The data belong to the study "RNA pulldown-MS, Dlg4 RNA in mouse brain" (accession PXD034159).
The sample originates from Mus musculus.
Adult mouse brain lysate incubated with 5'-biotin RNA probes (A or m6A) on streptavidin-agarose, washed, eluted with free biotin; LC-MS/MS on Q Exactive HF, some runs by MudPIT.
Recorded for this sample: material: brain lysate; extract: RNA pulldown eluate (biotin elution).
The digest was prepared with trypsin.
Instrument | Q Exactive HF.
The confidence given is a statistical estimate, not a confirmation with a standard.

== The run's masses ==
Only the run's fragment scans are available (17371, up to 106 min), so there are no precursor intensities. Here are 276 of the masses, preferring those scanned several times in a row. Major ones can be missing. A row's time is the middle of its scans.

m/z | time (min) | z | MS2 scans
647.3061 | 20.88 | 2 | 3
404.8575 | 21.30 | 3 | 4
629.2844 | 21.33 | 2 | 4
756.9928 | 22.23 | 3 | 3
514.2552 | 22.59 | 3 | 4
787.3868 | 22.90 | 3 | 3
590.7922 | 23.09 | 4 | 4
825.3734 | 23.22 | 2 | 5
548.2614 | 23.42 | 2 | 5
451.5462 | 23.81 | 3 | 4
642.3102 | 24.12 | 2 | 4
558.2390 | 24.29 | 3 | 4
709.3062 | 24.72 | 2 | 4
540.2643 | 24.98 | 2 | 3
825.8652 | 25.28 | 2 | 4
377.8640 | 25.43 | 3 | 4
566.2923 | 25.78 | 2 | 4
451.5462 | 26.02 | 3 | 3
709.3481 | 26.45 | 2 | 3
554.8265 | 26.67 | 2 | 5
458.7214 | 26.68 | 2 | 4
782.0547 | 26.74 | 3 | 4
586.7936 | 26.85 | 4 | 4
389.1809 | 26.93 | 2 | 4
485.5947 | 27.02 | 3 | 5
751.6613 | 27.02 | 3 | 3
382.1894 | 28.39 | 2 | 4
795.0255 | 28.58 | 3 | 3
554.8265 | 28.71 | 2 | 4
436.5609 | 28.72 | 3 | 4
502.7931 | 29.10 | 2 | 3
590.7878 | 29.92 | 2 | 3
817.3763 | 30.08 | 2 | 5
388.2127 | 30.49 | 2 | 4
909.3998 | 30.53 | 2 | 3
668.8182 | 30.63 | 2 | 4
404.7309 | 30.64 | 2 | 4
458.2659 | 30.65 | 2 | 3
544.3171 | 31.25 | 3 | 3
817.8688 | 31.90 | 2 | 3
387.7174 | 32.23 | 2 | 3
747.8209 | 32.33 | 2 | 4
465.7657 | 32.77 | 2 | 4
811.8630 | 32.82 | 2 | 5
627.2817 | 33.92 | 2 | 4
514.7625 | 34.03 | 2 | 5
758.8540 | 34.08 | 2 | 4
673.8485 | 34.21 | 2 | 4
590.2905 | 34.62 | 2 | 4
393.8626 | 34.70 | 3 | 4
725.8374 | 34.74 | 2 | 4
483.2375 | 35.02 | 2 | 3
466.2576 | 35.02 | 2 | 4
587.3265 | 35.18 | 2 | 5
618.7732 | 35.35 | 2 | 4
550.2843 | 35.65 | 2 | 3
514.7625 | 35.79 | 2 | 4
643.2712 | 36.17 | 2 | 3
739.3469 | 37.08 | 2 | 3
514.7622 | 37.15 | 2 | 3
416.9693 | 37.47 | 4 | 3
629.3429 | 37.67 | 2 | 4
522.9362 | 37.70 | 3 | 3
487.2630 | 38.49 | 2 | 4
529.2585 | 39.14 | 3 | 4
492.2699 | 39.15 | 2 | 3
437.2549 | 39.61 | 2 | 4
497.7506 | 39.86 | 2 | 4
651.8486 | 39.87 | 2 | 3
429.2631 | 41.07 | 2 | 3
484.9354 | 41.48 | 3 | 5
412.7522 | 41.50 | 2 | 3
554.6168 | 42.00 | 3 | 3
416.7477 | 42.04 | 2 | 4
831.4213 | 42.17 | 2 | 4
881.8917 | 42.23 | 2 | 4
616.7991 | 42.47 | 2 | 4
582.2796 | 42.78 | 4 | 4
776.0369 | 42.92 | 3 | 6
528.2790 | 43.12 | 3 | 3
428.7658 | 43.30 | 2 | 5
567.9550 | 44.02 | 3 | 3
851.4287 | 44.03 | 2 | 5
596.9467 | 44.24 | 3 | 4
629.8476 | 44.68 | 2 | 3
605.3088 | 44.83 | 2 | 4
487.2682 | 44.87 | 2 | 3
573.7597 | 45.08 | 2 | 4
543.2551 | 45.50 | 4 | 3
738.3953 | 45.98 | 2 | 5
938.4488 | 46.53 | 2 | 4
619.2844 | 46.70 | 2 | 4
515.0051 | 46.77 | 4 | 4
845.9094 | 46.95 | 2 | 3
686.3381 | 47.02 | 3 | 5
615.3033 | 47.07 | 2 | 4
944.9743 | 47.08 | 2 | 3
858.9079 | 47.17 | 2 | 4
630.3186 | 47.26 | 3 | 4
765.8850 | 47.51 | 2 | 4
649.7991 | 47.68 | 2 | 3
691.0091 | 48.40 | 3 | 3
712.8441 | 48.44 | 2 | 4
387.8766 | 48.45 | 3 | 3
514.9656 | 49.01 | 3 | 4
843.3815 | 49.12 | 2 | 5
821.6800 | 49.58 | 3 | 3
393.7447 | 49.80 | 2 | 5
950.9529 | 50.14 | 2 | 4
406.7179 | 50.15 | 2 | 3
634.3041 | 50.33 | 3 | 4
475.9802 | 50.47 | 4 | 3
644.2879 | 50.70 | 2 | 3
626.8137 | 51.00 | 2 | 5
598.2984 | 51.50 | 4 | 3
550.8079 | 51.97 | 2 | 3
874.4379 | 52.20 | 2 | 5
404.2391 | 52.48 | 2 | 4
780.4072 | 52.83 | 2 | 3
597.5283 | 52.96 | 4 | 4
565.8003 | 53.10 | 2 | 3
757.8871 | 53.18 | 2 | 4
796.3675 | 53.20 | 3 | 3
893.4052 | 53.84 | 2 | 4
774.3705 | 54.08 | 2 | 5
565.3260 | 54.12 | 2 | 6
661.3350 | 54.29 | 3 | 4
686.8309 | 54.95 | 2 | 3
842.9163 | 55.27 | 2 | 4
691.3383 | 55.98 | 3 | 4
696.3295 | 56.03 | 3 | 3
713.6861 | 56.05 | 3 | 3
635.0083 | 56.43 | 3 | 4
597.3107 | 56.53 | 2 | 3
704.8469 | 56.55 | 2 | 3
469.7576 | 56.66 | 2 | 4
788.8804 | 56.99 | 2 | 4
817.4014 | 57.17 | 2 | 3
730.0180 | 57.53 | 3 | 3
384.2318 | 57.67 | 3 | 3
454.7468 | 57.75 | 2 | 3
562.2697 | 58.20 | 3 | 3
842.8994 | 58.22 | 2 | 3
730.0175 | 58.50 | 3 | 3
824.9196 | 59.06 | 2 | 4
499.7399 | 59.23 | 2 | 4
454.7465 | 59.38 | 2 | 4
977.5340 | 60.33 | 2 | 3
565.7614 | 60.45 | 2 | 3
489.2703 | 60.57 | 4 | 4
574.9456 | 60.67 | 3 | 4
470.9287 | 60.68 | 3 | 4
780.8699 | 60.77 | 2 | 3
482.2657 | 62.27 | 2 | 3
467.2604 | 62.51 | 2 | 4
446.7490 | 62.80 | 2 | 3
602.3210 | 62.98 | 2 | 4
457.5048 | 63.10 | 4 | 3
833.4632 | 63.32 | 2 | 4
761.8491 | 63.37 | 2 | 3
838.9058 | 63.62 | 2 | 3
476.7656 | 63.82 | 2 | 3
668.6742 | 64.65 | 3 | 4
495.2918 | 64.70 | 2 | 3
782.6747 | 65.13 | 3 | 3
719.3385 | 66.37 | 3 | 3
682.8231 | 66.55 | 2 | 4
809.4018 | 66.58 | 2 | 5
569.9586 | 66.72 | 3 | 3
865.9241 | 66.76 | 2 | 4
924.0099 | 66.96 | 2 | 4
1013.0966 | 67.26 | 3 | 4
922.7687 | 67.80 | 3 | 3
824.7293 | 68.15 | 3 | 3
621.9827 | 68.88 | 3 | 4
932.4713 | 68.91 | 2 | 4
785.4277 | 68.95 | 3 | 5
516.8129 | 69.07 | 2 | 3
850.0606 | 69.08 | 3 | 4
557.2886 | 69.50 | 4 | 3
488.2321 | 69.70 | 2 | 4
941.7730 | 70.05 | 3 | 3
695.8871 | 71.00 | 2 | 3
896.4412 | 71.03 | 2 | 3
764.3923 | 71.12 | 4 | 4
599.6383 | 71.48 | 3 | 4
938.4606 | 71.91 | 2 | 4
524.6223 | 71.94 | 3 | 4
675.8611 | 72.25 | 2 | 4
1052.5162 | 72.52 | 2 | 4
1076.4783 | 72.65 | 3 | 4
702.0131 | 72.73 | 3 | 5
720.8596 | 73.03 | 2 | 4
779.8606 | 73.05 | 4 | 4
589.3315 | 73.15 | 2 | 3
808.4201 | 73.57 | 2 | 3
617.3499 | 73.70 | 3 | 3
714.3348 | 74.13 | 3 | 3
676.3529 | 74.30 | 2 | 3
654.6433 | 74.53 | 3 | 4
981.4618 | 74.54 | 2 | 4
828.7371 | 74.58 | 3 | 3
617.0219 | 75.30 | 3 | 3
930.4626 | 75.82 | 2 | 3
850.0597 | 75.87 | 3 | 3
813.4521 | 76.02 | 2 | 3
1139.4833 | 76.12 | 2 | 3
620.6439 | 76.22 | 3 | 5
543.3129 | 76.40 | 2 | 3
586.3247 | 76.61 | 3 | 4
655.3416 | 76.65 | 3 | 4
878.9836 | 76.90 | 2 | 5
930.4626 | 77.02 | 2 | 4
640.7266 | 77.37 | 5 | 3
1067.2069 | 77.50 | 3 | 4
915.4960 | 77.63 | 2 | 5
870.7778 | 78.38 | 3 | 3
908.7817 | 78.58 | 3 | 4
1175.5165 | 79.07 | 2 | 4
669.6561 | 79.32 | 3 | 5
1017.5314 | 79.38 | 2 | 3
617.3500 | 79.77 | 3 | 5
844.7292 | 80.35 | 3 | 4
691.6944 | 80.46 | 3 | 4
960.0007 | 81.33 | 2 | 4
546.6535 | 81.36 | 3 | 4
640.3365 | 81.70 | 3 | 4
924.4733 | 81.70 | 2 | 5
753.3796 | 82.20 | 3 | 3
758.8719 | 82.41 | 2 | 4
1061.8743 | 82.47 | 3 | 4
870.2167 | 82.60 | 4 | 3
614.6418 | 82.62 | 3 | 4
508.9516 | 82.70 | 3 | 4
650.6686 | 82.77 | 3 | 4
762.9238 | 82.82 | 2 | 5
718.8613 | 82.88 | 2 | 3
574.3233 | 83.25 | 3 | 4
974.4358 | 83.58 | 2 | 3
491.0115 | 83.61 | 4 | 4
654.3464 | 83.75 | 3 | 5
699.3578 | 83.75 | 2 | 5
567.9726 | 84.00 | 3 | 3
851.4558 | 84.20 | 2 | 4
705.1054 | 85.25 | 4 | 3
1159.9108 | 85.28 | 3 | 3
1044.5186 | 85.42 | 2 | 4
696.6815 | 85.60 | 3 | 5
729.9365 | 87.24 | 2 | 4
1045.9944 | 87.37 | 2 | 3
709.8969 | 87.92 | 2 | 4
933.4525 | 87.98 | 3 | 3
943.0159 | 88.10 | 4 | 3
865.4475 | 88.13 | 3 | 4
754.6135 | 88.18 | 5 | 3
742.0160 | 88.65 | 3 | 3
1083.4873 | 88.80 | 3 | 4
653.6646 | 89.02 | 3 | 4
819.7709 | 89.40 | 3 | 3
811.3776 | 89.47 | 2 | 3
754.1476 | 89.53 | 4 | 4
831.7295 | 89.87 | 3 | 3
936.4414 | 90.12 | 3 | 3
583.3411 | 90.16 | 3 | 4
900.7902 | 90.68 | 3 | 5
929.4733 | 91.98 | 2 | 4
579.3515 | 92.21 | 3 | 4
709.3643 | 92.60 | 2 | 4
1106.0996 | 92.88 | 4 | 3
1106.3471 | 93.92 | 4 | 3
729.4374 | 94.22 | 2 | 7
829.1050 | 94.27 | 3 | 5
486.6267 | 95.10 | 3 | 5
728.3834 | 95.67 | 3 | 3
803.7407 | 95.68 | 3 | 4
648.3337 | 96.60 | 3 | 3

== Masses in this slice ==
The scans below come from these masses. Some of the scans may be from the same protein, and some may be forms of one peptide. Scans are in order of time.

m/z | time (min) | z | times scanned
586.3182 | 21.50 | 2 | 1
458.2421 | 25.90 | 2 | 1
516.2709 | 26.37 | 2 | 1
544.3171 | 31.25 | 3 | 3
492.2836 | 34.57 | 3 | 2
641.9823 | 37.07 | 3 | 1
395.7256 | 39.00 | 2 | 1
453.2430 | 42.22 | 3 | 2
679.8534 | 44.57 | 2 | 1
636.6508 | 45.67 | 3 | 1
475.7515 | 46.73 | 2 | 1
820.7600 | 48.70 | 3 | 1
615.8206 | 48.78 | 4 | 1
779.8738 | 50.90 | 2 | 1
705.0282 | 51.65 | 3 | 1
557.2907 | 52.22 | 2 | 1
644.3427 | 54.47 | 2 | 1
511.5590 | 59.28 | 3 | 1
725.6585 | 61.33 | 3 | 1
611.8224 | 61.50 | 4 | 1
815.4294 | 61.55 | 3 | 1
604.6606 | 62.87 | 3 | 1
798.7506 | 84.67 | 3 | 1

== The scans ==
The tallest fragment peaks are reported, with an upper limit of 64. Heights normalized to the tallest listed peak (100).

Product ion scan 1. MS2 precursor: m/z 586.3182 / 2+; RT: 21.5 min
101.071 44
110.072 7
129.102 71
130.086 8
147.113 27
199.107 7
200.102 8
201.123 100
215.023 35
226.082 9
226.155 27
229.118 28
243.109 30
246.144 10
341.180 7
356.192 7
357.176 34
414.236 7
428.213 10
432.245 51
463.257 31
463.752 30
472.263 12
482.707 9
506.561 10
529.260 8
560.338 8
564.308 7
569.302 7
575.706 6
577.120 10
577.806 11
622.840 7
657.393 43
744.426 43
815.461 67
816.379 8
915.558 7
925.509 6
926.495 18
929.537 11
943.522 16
Call: DLQASPKPTSK
Probability correct: 0.99
Annotation: 201.123: a2 | 129.102: y1-H2O | 815.461: y8 | 432.245: y4 | 101.071: imm. Q | 657.393: y6 | 744.426: y7 | 357.176: b3 | 463.257: y9-H2O 2+ | 463.752: y9-NH3 2+ | 229.118: b2 | 147.113: y1 | 226.155: internal PK | 926.495: y9-NH3 | 943.522: y9 | 472.263: y9 2+ | 577.806: precursor-NH3 2+ | 428.213: b4 | 200.102: internal QA | 130.086: y1-NH3 | 560.338: y5 | 414.236: y4-H2O | 199.107: internal PT | 925.509: y9-H2O

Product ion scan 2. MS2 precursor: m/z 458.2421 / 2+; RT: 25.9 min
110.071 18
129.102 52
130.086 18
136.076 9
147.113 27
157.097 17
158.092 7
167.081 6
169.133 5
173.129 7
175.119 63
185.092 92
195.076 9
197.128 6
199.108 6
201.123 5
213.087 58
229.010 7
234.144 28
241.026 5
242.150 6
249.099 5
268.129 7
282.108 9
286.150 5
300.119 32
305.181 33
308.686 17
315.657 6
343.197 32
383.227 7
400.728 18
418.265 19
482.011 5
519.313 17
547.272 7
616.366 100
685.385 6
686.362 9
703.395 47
Call: DPSPTLASK
Probability correct: 0.99
Annotation: 616.366: y6 | 185.092: a2 | 213.087: b2 | 129.102: y1-H2O | 703.395: y7 | 305.181: y3 | 300.119: b3 | 343.197: y7-H2O 2+ | 234.144: y2 | 147.113: y1 | 418.265: y4 | 130.086: y1-NH3 | 400.728: y8 2+ | 519.313: y5 | 308.686: y6 2+ | 195.076: b2-H2O | 282.108: b3-H2O | 383.227: internal PTLA | 199.108: internal PT | 685.385: y7-H2O | 201.123: y4-NH3 2+

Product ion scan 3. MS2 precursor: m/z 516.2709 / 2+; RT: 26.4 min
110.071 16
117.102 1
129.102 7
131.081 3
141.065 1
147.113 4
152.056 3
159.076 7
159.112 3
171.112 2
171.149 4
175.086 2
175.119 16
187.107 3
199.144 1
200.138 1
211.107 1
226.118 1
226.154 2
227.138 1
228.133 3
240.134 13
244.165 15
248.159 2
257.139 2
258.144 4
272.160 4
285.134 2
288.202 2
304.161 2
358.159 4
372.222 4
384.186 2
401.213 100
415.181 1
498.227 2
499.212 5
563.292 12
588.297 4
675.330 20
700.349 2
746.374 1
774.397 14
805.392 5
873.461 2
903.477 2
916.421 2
Call: ASVVSTDGAPK
Probability correct: 0.99
Annotation: 675.330: y7 | 244.165: y2 | 774.397: y8 | 240.134: b3-H2O | 129.102: y1-H2O | 159.076: b2 | 258.144: b3 | 372.222: y4 | 147.113: y1 | 588.297: y6 | 131.081: a2 | 873.461: y9 | 226.154: y2-H2O | 227.138: y2-NH3 | 141.065: b2-H2O | 226.118: internal GAP

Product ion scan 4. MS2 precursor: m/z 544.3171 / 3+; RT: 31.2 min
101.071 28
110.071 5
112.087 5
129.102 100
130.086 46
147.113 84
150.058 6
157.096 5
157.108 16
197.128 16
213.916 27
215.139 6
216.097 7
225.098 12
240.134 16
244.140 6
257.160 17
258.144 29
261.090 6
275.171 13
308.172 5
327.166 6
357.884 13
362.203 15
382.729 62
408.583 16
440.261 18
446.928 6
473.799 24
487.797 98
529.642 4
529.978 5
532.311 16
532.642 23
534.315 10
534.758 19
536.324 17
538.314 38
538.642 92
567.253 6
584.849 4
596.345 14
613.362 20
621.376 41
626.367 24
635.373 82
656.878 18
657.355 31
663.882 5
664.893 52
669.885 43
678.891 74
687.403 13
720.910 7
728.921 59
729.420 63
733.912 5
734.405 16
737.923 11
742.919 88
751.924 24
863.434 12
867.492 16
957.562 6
Call: RSPVPARPLPPTSQK
Probability correct: 0.99
Annotation: 129.102: y1-H2O | 487.797: b9 2+ | 538.642: precursor-NH3 3+ | 742.919: b14 2+ | 147.113: y1 | 635.373: b12 2+ | 678.891: b13 2+ | 729.420: y14-H2O 2+ iso1 | 382.729: b7 2+ | 728.921: y14-H2O 2+ | 130.086: y1-NH3 | 669.885: b13-H2O 2+ | 538.314: precursor-H2O 3+ | 657.355: y6 | 258.144: y2-NH3 | 101.071: imm. Q | 626.367: b12-H2O 2+ | 440.261: b4 | 536.324: b10 2+ | 257.160: y2-H2O | 734.405: b14-NH3 2+ | 867.492: y8 | 197.128: internal PV | 362.203: y3 | 596.345: y11 2+ | 275.171: y2 | 737.923: y14 2+ | 216.097: internal SQ | 244.140: b2 | 957.562: b9-NH3 | 112.087: imm. R-NH3 | 733.912: b14-H2O 2+ | 584.849: b11 2+

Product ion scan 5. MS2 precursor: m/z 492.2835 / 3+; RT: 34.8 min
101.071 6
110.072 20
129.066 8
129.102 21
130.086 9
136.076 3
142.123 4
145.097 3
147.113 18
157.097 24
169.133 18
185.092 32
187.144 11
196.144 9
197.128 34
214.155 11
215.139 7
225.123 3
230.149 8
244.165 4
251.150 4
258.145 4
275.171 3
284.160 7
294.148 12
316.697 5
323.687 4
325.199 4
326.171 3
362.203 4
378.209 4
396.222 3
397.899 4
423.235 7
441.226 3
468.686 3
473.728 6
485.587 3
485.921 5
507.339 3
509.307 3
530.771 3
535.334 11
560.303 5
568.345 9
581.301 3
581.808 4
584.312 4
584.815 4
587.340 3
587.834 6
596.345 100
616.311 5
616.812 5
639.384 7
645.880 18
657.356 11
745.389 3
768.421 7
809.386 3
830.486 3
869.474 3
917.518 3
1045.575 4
Relative to scan 4, the neutral mass is about 156.10 Da lighter. Shared peaks include scan 4's y1, y2, y3, y6 and y11 2+. Moved by the same mass: scan 4's b4 to 284.160 (b3 here).
Call: SPVPARPLPPTSQK
Probability correct: 0.99
Annotation: 596.345: y11 2+ | 197.128: internal PV | 185.092: b2 | 157.097: a2 | 129.102: y1-H2O | 169.133: internal PV-CO | 147.113: y1 | 645.880: y12 2+ | 535.334: internal PARPL | 657.356: y6 | 130.086: y1-NH3 | 284.160: b3 | 587.834: y11-NH3 2+ | 101.071: imm. Q | 560.303: y5 | 325.199: internal PAR | 397.899: y11 3+ | 258.145: y2-NH3 | 362.203: y3 | 587.340: y11-H2O 2+ | 275.171: y2

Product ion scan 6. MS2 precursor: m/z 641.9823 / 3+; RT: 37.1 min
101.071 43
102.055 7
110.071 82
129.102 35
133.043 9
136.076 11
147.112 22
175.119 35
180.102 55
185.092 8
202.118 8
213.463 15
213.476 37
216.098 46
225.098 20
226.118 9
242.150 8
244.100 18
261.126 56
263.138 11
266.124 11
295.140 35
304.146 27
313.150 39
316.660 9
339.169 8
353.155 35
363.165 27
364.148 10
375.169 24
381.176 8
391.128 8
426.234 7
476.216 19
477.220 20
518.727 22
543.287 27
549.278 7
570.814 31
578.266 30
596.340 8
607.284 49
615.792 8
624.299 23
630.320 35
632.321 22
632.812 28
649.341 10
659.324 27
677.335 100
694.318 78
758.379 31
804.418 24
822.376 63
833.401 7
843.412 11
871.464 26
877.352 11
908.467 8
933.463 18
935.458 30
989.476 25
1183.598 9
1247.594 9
Call: GAHSPQVPSQLQSPM[Oxidation]TSR
Probability correct: 0.99
Annotation: 677.335: b7 | 110.071: imm. H | 694.318: y6 | 822.376: y7 | 607.284: y5 | 216.098: internal SQ | 101.071: a2 | 313.150: internal SPQ | 353.155: b4 | 175.119: y1 | 295.140: y5-H2O 2+ | 630.320: y6-CH4SO | 758.379: y7-CH4SO | 578.266: b6 | 935.458: y8 | 659.324: b13 2+ | 543.287: y5-CH4SO | 304.146: y5 2+ | 871.464: y8-CH4SO | 989.476: b10 | 624.299: y11 2+ | 225.098: internal HS | 843.412: b9-H2O | 266.124: b3 | 649.341: a7 | 1183.598: y11-CH4SO | 1247.594: y11 | 226.118: internal PQ | 242.150: internal QL | 615.792: y11-NH3 2+ | 185.092: internal SP | 339.169: b7 2+ | 426.234: internal PSQL

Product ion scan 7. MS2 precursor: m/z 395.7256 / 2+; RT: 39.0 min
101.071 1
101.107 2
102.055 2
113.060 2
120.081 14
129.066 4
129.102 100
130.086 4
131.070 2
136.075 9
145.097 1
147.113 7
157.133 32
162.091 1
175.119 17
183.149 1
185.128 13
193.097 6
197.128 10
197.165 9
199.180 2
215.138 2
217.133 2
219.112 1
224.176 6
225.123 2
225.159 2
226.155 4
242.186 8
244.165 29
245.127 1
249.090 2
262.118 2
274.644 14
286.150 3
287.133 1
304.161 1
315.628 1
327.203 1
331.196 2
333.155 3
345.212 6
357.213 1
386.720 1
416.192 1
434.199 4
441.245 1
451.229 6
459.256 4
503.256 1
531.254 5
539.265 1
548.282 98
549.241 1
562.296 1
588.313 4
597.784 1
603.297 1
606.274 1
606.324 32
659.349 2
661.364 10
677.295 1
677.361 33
Call: LAFNTPK
Probability correct: 0.99
Annotation: 129.102: y1-H2O | 677.361: y6 | 157.133: a2 | 606.324: y5 | 244.165: y2 | 120.081: imm. F | 185.128: b2 | 147.113: y1 | 345.212: y3 | 226.155: y2-H2O | 459.256: y4 | 588.313: y5-H2O | 130.086: y1-NH3 | 333.155: internal AFN | 101.107: imm. K | 659.349: y6-H2O | 327.203: y3-H2O | 441.245: y4-H2O | 386.720: precursor-H2O 2+

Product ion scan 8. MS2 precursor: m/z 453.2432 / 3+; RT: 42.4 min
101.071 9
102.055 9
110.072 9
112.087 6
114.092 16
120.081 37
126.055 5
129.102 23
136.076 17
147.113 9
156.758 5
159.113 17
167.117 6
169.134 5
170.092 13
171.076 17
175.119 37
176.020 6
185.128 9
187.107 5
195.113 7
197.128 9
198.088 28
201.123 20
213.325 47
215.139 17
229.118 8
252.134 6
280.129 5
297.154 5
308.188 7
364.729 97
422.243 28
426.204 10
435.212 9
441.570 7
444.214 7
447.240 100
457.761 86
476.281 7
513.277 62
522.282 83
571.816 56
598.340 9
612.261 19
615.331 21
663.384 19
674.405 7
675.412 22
Call: QSVEADINGLRR
Probability correct: 0.99
Annotation: 447.240: precursor-H2O 3+ | 364.729: y6 2+ | 457.761: y8 2+ | 522.282: y9 2+ | 513.277: y9-H2O 2+ | 571.816: y10 2+ | 175.119: y1 | 198.088: b2-H2O | 422.243: y7 2+ | 615.331: y11 2+ | 201.123: internal VE-CO | 612.261: b6-H2O | 159.113: internal SV-CO | 598.340: y5-NH3 | 102.055: imm. E | 101.071: a1 | 229.118: internal VE | 308.188: y5 2+ | 112.087: imm. R-NH3 | 297.154: b3-H2O | 187.107: internal SV

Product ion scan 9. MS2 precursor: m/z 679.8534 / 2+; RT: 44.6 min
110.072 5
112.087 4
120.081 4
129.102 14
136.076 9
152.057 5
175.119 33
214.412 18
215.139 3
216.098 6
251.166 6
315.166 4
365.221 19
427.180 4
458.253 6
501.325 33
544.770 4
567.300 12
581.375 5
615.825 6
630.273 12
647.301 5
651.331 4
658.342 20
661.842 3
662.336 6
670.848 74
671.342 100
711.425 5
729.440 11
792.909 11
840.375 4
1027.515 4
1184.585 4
Relative to scan 8, this peptide measures about 0.98 Da heavier. The peaks in common include scan 8's y1. Moved by the same mass, divided by the ion's charge: scan 8's y6 2+ to 365.221, y8 2+ to 458.253, y11 2+ to 615.825.
Call: QSVEADIN[Deamidated]GLRR
Probability correct: 0.90
Annotation: 671.342: precursor-NH3 2+ | 670.848: precursor-H2O 2+ | 501.325: y4 | 175.119: y1 | 365.221: y6 2+ | 630.273: b6 | 729.440: y6 | 216.098: b2 | 615.825: y11 2+ | 458.253: y8 2+ | 840.375: b8-H2O | 427.180: b4-NH3 | 1184.585: b11 | 1027.515: y9-NH3 | 112.087: imm. R-NH3 | 315.166: b3

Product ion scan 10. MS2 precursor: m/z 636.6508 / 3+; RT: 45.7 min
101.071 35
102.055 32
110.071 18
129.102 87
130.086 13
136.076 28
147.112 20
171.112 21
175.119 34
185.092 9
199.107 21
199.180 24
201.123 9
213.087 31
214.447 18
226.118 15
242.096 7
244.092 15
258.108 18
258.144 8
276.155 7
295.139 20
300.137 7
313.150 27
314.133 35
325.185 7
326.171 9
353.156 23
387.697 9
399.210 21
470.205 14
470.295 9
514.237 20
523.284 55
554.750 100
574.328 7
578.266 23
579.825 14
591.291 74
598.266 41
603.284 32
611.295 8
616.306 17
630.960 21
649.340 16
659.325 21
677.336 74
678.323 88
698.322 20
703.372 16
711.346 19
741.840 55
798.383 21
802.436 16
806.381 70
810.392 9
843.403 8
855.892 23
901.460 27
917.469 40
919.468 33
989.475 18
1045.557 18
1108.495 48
Compared with scan 6, the neutral mass is about 15.99 Da lighter. Recurring here: that scan's b4, b6, b7, b10, b13 2+ and y1. Shifted by that mass, divided by the ion's charge: scan 6's y5 to 591.291, y6 to 678.323, y7 to 806.381, y8 to 919.468, y11 2+ to 616.306.
Call: GAHSPQVPSQLQSPMTSR
Probability correct: 0.99
Annotation: 678.323: y6 | 591.291: y5 | 677.336: b7 | 806.381: y7 | 101.071: a2 | 175.119: y1 | 919.468: y8 | 313.150: internal SPQ | 901.460: y8-H2O | 353.156: b4 | 578.266: b6 | 659.325: b13 2+ | 295.139: internal SPQ-H2O | 989.475: b10 | 110.071: imm. H | 616.306: y11 2+ | 649.340: a7 | 387.697: b8 2+ | 843.403: b9-H2O | 325.185: internal PQV
Probably co-isolated: LLKDVEALSQR, charge 2, m/z 636.37; its peaks: 470.295: b4 | 574.328: y5 | 703.372: y6 | 802.436: y7 | 917.469: y8 | 1045.557: y9

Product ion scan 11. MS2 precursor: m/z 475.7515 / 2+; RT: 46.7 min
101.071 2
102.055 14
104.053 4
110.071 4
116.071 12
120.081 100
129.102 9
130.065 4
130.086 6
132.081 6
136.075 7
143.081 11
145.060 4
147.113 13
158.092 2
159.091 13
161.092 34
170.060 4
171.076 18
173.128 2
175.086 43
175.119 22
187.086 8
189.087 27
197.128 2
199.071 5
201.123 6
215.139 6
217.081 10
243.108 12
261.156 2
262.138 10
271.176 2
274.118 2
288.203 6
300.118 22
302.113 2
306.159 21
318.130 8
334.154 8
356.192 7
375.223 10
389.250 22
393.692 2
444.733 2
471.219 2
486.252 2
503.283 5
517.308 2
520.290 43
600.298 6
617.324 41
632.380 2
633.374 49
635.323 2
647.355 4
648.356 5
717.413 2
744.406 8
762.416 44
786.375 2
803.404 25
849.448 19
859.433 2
Call: TSELMTLR
Probability correct: 0.99
Annotation: 633.374: y5 | 762.416: y6 | 520.290: y4 | 161.092: a2 | 189.087: b2 | 389.250: y3 | 175.119: y1 | 300.118: b3-H2O | 849.448: y7 | 171.076: b2-H2O | 102.055: imm. E | 217.081: internal SE | 318.130: b3 | 744.406: y6-H2O | 215.139: internal TL | 288.203: y2 | 199.071: internal SE-H2O | 104.053: imm. M | 271.176: y2-NH3 | 197.128: internal TL-H2O | 158.092: y1-NH3
Probably co-isolated: FWNQLDK, charge 2, m/z 475.74; its peaks: 147.113: y1 | 262.138: y2 | 334.154: b2 | 375.223: y3 | 503.283: y4 | 617.324: y5 | 803.404: y6

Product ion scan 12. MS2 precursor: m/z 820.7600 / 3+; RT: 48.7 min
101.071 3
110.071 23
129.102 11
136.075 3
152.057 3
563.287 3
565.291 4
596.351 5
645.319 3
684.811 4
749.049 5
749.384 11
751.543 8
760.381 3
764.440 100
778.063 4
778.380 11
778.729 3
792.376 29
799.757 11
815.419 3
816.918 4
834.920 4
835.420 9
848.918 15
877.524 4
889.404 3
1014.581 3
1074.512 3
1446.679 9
Call: KSPTM[Oxidation]EQAVQTASAHLPAPAPVGR
Probability correct: 0.60
Annotation: 764.440: y8 | 792.376: b15 2+ | 110.071: imm. H | 848.918: b16 2+ | 749.384: y22 3+ iso1 | 1446.679: b14 | 749.049: y22 3+ | 596.351: y6 | 877.524: y9 | 778.063: y23 3+ | 1014.581: y10 | 889.404: b8 | 101.071: imm. Q

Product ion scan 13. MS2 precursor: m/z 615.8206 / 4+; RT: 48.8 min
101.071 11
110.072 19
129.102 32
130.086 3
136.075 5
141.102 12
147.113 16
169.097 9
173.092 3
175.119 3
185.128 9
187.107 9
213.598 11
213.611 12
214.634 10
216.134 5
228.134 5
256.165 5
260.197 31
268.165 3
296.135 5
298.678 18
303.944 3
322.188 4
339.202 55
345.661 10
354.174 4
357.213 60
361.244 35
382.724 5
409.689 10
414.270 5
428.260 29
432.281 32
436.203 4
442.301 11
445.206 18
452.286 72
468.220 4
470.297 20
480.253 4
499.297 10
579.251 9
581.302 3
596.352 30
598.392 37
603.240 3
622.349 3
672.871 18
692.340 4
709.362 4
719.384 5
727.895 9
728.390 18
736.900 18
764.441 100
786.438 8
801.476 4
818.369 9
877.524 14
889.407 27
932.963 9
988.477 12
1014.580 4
Call: KSPTM[Oxidation]EQAVQTASAHLPAPAPVGR
Probability correct: 0.99
Annotation: 764.441: y8 | 596.352: y6 | 428.260: y4 | 889.407: b8 | 110.072: imm. H | 298.678: y6 2+ | 672.871: y14 2+ | 728.390: y15-NH3 2+ | 736.900: y15 2+ | 445.206: b8 2+ | 877.524: y9 | 988.477: b9 | 141.102: internal PA-CO | 101.071: imm. Q | 409.689: b7 2+ | 499.297: y5 | 345.661: b6 2+ | 214.634: y4 2+ | 169.097: internal PA | 818.369: b7 | 932.963: b18 2+ | 727.895: y15-H2O 2+ | 786.438: y16 2+ | 296.135: internal SAH | 228.134: internal VQ | 382.724: y8 2+ | 216.134: b2 | 1014.580: y10 | 436.203: b8-H2O 2+ | 322.188: internal AHL | 622.349: y13 2+ | 175.119: y1 | 173.092: internal TA | 268.165: internal APV | 603.240: internal PTM[Oxidation]EQ

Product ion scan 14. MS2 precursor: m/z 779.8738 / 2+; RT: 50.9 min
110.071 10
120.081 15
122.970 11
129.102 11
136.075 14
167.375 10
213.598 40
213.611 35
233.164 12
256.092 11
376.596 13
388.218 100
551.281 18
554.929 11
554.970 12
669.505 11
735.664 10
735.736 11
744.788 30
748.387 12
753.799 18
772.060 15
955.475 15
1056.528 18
Call: DTGTQTSGLFYPSGK
Probability correct: 0.90
Annotation: 388.218: y4 | 1056.528: y10 | 551.281: y5 | 120.081: imm. F | 955.475: y9 | 136.075: imm. Y | 129.102: y1-H2O | 256.092: b3-H2O

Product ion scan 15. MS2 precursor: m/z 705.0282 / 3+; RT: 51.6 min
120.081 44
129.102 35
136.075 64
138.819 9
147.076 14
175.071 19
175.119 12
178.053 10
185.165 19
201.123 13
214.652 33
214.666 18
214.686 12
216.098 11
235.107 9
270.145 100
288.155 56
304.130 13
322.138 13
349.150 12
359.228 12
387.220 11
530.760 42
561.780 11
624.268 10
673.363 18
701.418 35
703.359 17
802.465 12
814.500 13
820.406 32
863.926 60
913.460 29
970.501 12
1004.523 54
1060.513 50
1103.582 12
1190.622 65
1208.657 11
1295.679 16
Call: SSLVSAYSQSVSDTPESIKK
Probability correct: 0.99
Annotation: 270.145: b3-H2O | 1190.622: y11 | 136.075: imm. Y | 863.926: y16 2+ | 288.155: b3 | 1004.523: y9 | 701.418: y6 | 129.102: y1-H2O | 820.406: y15 2+ | 913.460: y17 2+ | 175.071: b2 | 703.359: y13 2+ | 147.076: a2 | 322.138: internal SAY | 201.123: internal SL | 304.130: internal SAY-H2O | 359.228: a4 | 1103.582: y10 | 802.465: y7 | 387.220: b4 | 216.098: internal SQ | 235.107: internal AY

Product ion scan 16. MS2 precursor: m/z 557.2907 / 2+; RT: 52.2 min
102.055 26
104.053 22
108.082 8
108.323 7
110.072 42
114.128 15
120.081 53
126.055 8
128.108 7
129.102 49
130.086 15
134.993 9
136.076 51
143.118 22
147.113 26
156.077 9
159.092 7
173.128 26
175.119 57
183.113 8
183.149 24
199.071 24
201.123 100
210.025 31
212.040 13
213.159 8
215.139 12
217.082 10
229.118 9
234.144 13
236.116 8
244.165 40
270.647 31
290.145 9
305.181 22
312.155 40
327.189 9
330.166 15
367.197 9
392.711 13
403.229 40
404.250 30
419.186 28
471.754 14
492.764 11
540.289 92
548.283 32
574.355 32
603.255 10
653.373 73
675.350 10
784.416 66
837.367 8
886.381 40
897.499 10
Call: ESLMLHLDR
Probability correct: 0.99
Annotation: 201.123: internal SL | 540.289: y4 | 653.373: y5 | 784.416: y6 | 175.119: y1 | 110.072: imm. H | 403.229: y3 | 312.155: b3-H2O | 548.283: precursor-H2O 2+ | 270.647: y4 2+ | 173.128: internal SL-CO | 102.055: a1 | 199.071: b2-H2O | 104.053: imm. M | 330.166: b3 | 392.711: y6 2+ | 492.764: y8 2+ | 217.082: b2 | 897.499: y7 | 327.189: y5 2+ | 229.118: internal LD | 290.145: y2 | 183.113: internal SL-H2O

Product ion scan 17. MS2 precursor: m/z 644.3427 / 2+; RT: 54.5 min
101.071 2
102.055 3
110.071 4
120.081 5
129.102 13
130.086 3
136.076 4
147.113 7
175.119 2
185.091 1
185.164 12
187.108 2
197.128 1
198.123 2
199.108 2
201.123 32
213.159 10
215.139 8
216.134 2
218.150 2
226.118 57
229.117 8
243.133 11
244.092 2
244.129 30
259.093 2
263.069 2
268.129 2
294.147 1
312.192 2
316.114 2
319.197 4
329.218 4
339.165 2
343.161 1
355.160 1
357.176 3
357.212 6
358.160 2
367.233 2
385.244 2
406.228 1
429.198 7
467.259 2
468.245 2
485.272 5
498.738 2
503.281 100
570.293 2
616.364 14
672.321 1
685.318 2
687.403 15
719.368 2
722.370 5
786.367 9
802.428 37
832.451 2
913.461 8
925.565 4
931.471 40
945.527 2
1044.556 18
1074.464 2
Call: GSVLEDAIPSTAK
Probability correct: 0.99
Annotation: 503.281: y5 | 226.118: b3-H2O | 931.471: y9 | 802.428: y8 | 201.123: y2-NH3 | 244.129: b3 | 1044.556: y10 | 687.403: y7 | 616.364: y6 | 129.102: y1-H2O | 185.164: internal VL-CO | 243.133: internal LE | 213.159: internal VL | 215.139: internal LE-CO | 913.461: y9-H2O | 147.113: y1 | 429.198: internal LEDA | 357.212: b4 | 485.272: y5-H2O | 329.218: a4 | 319.197: y3 | 130.086: y1-NH3 | 357.176: internal PSTA | 102.055: imm. E | 468.245: b5-H2O | 358.160: internal LED | 187.108: internal SV | 218.150: y2 | 216.134: a3 | 316.114: internal EDA | 185.091: internal PS | 406.228: y4 | 672.321: b7

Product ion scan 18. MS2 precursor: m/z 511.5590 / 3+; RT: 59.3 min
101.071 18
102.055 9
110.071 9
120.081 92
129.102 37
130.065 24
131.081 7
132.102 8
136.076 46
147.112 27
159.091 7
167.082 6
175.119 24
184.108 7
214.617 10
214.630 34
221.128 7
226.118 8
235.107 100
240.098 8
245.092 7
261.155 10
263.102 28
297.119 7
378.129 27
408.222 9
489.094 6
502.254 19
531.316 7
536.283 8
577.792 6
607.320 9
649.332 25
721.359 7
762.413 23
Call: DFDFESANAQFNK
Probability correct: 0.99
Annotation: 235.107: a2 | 120.081: imm. F | 129.102: y1-H2O | 263.102: b2 | 378.129: b3 | 147.112: y1 | 101.071: imm. Q | 261.155: y2 | 607.320: y5 | 102.055: imm. E | 408.222: y3 | 536.283: y4 | 131.081: y2 2+ | 721.359: y6 | 245.092: b2-H2O

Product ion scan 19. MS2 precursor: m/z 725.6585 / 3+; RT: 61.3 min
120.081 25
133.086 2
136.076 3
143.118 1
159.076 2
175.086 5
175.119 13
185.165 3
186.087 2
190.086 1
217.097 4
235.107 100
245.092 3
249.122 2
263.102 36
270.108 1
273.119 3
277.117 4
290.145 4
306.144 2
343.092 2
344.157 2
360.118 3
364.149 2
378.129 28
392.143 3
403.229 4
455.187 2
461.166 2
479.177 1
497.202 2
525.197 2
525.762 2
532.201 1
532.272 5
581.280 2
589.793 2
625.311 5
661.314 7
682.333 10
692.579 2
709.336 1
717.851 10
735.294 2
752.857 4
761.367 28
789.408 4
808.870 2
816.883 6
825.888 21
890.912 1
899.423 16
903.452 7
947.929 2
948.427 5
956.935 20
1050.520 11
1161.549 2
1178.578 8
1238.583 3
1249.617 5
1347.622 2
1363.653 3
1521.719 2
Compared with scan 18, this peptide measures about 642.30 Da heavier. The peaks in common include that scan's b2 and b3. Moved by the same mass: that scan's y1 to 789.408 (y6 here), y2 to 903.452 (y7 here), y3 to 1050.520 (y8 here), y4 to 1178.578 (y9 here), y5 to 1249.617 (y10 here).
Call: DFDFESANAQFNKEEIDR
Probability correct: 0.99
Annotation: 235.107: a2 | 263.102: b2 | 761.367: y13 2+ | 378.129: b3 | 120.081: imm. F | 825.888: y14 2+ | 956.935: y16 2+ | 899.423: y15 2+ | 175.119: y1 | 1050.520: y8 | 717.851: y12 2+ | 682.333: y11 2+ | 1178.578: y9 | 661.314: y5 | 903.452: y7 | 816.883: y14-H2O 2+ | 1249.617: y10 | 532.272: y4 | 948.427: y16-NH3 2+ | 625.311: y10 2+ | 277.117: internal FE | 403.229: y3 | 752.857: y13-NH3 2+ | 290.145: y2 | 789.408: y6 | 1363.653: y11 | 392.143: internal DFE | 273.119: y2-NH3 | 360.118: b3-H2O | 245.092: b2-H2O | 249.122: internal FE-CO | 947.929: y16-H2O 2+ | 344.157: internal SANA | 186.087: internal AN | 525.762: y8 2+ | 581.280: y9-NH3 2+ | 1521.719: y13 | 497.202: a4 | 1161.549: y9-NH3 | 525.197: b4 | 364.149: internal FES | 159.076: internal SA | 589.793: y9 2+ | 890.912: y15-NH3 2+ | 709.336: y12-NH3 2+ | 479.177: internal DFES

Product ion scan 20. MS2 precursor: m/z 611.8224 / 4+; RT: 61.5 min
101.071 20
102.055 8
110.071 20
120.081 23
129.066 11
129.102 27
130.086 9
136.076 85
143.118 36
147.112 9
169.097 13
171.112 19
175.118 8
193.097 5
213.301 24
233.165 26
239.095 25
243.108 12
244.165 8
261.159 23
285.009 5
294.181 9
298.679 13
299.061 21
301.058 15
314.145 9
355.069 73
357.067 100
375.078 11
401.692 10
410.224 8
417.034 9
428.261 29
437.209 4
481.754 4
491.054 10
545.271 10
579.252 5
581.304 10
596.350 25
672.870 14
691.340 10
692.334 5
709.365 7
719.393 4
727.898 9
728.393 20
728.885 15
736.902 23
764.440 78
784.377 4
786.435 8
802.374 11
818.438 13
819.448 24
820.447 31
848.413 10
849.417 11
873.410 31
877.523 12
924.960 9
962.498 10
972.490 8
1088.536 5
Relative to scan 13, this peptide measures about 15.99 Da lighter. The peaks in common include that scan's y4, y6, y6 2+, y8, y9, y14 2+, y15 2+ and y16 2+. Shifted by that mass, divided by the ion's charge: scan 13's b7 to 802.374, b7 2+ to 401.692, b8 to 873.410, b8 2+ to 437.209, b18 2+ to 924.960.
Call: KSPTMEQAVQTASAHLPAPAPVGR
Probability correct: 0.90
Annotation: 764.440: y8 | 873.410: b8 | 428.261: y4 | 596.350: y6 | 736.902: y15 2+ | 728.393: y15-NH3 2+ | 101.071: imm. Q | 110.071: imm. H | 672.870: y14 2+ | 298.679: y6 2+ | 877.523: y9 | 802.374: b7 | 401.692: b7 2+ | 545.271: b5 | 924.960: b18 2+ | 727.898: y15-H2O 2+ | 102.055: imm. E | 786.435: y16 2+ | 175.118: y1 | 784.377: b15 2+ | 437.209: b8 2+

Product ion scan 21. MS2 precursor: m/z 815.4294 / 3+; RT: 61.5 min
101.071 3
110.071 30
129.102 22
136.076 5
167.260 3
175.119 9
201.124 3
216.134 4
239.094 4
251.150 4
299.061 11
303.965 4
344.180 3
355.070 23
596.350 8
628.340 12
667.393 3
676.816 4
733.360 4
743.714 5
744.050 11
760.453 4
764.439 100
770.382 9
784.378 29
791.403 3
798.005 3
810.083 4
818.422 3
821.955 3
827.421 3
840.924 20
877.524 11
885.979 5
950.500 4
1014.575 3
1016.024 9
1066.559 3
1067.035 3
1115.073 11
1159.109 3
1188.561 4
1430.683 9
Same neutral mass as scan 20, in a different charge state and at about the same time. The peaks in common include scan 20's b15 2+, y1, y6, y8 and y9.
Call: KSPTMEQAVQTASAHLPAPAPVGR
Probability correct: 0.99
Annotation: 764.439: y8 | 110.071: imm. H | 784.378: b15 2+ | 840.924: b16 2+ | 877.524: y9 | 744.050: y22 3+ iso1 | 1115.073: y22 2+ | 175.119: y1 | 1016.024: y20 2+ | 1430.683: b14 | 596.350: y6 | 885.979: y18 2+ | 743.714: y22 3+ | 950.500: y19 2+ | 251.150: internal HL | 216.134: b2 | 821.955: y17 2+ | 1014.575: y10 | 101.071: imm. Q | 1066.559: y21 2+ | 667.393: y7

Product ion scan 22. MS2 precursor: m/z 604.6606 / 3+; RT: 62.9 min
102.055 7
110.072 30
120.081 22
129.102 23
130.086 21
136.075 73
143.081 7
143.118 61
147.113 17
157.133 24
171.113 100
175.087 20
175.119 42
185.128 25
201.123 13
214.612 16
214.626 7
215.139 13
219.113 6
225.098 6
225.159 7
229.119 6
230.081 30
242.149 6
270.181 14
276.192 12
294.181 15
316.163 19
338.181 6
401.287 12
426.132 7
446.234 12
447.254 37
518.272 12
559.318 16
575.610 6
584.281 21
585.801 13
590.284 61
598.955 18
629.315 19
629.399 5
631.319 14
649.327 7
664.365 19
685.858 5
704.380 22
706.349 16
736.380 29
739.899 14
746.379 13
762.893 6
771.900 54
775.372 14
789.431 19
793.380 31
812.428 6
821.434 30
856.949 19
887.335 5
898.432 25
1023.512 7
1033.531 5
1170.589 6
Call: VAVATLSHEQM[Oxidation]IDLLR
Probability correct: 0.99
Annotation: 171.113: b2 | 143.118: a2 | 771.900: y13 2+ | 175.119: y1 | 110.072: imm. H | 821.434: y14 2+ | 736.380: y12 2+ | 704.380: y12-CH4SO 2+ | 856.949: y15 2+ | 789.431: y14-CH4SO 2+ | 629.315: y10 2+ | 706.349: b13 2+ | 270.181: b3 | 739.899: y13-CH4SO 2+ | 585.801: y9 2+ | 401.287: y3 | 102.055: imm. E | 1170.589: y9 | 812.428: y14-H2O 2+ | 762.893: b14 2+ | 338.181: internal LSH | 242.149: internal AVA | 685.858: y11 2+ | 1033.531: y8 | 629.399: y5

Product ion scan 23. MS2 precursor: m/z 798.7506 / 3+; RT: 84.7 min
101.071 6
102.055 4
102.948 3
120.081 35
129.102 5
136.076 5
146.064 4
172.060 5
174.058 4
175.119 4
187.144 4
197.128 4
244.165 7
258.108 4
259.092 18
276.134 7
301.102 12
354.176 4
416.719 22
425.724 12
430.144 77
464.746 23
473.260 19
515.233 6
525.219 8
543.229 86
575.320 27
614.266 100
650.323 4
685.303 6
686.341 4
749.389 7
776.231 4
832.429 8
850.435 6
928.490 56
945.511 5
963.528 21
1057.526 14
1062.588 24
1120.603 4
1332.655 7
Call: HIGNDIVTIVFQEPGAQPFSPK
Probability correct: 0.90
Annotation: 928.490: y9 | 120.081: imm. F | 575.320: y5 | 1062.588: b10 | 464.746: y9 2+ | 416.719: b8-H2O 2+ | 963.528: b9 | 473.260: b9-H2O 2+ | 1057.526: y10 | 425.724: b8 2+ | 832.429: b8-H2O | 244.165: y2 | 276.134: internal FQ | 749.389: b7 | 1332.655: y12 | 101.071: imm. Q | 850.435: b8 | 945.511: b9-H2O | 129.102: y1-H2O | 650.323: b6 | 258.108: internal QE | 354.176: internal PGAQ | 686.341: y6-NH3 | 102.055: imm. E

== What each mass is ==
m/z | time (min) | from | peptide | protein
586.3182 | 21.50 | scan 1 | DLQASPKPTSK | Sipa1l1
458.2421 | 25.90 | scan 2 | DPSPTLASK | Sipa1l1
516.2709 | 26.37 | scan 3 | ASVVSTDGAPK | Sipa1l1
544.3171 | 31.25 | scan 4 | RSPVPARPLPPTSQK | Lsm14a
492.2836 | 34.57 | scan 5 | SPVPARPLPPTSQK | Lsm14a
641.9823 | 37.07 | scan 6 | GAHSPQVPSQLQSPM[Oxidation]TSR | Sipa1l1
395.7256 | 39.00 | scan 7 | LAFNTPK | Sipa1l1
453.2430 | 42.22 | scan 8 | QSVEADINGLRR | KRT10 of Homo sapiens (or a close relative), a contaminant
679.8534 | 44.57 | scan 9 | QSVEADIN[Deamidated]GLRR | KRT10 of Homo sapiens (or a close relative), a contaminant
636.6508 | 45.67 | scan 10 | GAHSPQVPSQLQSPMTSR | Sipa1l1
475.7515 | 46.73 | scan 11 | TSELMTLR | Sipa1l1
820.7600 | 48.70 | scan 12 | KSPTM[Oxidation]EQAVQTASAHLPAPAPVGR (uncertain) | Lsm14a, if the peptide is right
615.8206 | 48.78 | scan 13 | KSPTM[Oxidation]EQAVQTASAHLPAPAPVGR | Lsm14a
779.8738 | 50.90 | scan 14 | DTGTQTSGLFYPSGK | Dzank1
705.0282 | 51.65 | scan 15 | SSLVSAYSQSVSDTPESIKK | Dzank1
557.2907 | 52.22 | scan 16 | ESLMLHLDR | Sipa1l1
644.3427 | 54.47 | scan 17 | GSVLEDAIPSTAK | Sipa1l1
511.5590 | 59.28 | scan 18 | DFDFESANAQFNK | Lsm14a
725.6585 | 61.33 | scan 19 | DFDFESANAQFNKEEIDR | Lsm14a
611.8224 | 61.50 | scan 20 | KSPTMEQAVQTASAHLPAPAPVGR | Lsm14a
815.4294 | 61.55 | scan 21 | KSPTMEQAVQTASAHLPAPAPVGR | Lsm14a
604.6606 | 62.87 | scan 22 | VAVATLSHEQM[Oxidation]IDLLR | Sipa1l1
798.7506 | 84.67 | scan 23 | HIGNDIVTIVFQEPGAQPFSPK | Sipa1l1

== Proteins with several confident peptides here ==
- Scans 1, 2, 3, 6, 7, 10, 11, 16, 17, 22 and 23: 10 peptides of Signal-induced proliferation-associated 1-like protein 1 (Sipa1l1, Q8C0T5). These scans cover residues 18-28, 468-476, 541-561, 588-594, 705-726, 1000-1015, 1075-1092, 1503-1513 and 1710-1718 of its 1782 residues.
- Scans 4, 5, 13, 18, 19, 20 and 21: 5 peptides of Protein LSM14 homolog A (Lsm14a, Q8K2F8). These scans cover residues 191-229 and 294-311 of its 462 residues. Scan 12 may belong here too.
- Scans 14 and 15: 2 peptides of Double zinc ribbon and ankyrin repeat-containing protein 1 (Dzank1, Q8C008). These scans cover residues 456-470 and 593-612 of its 778 residues.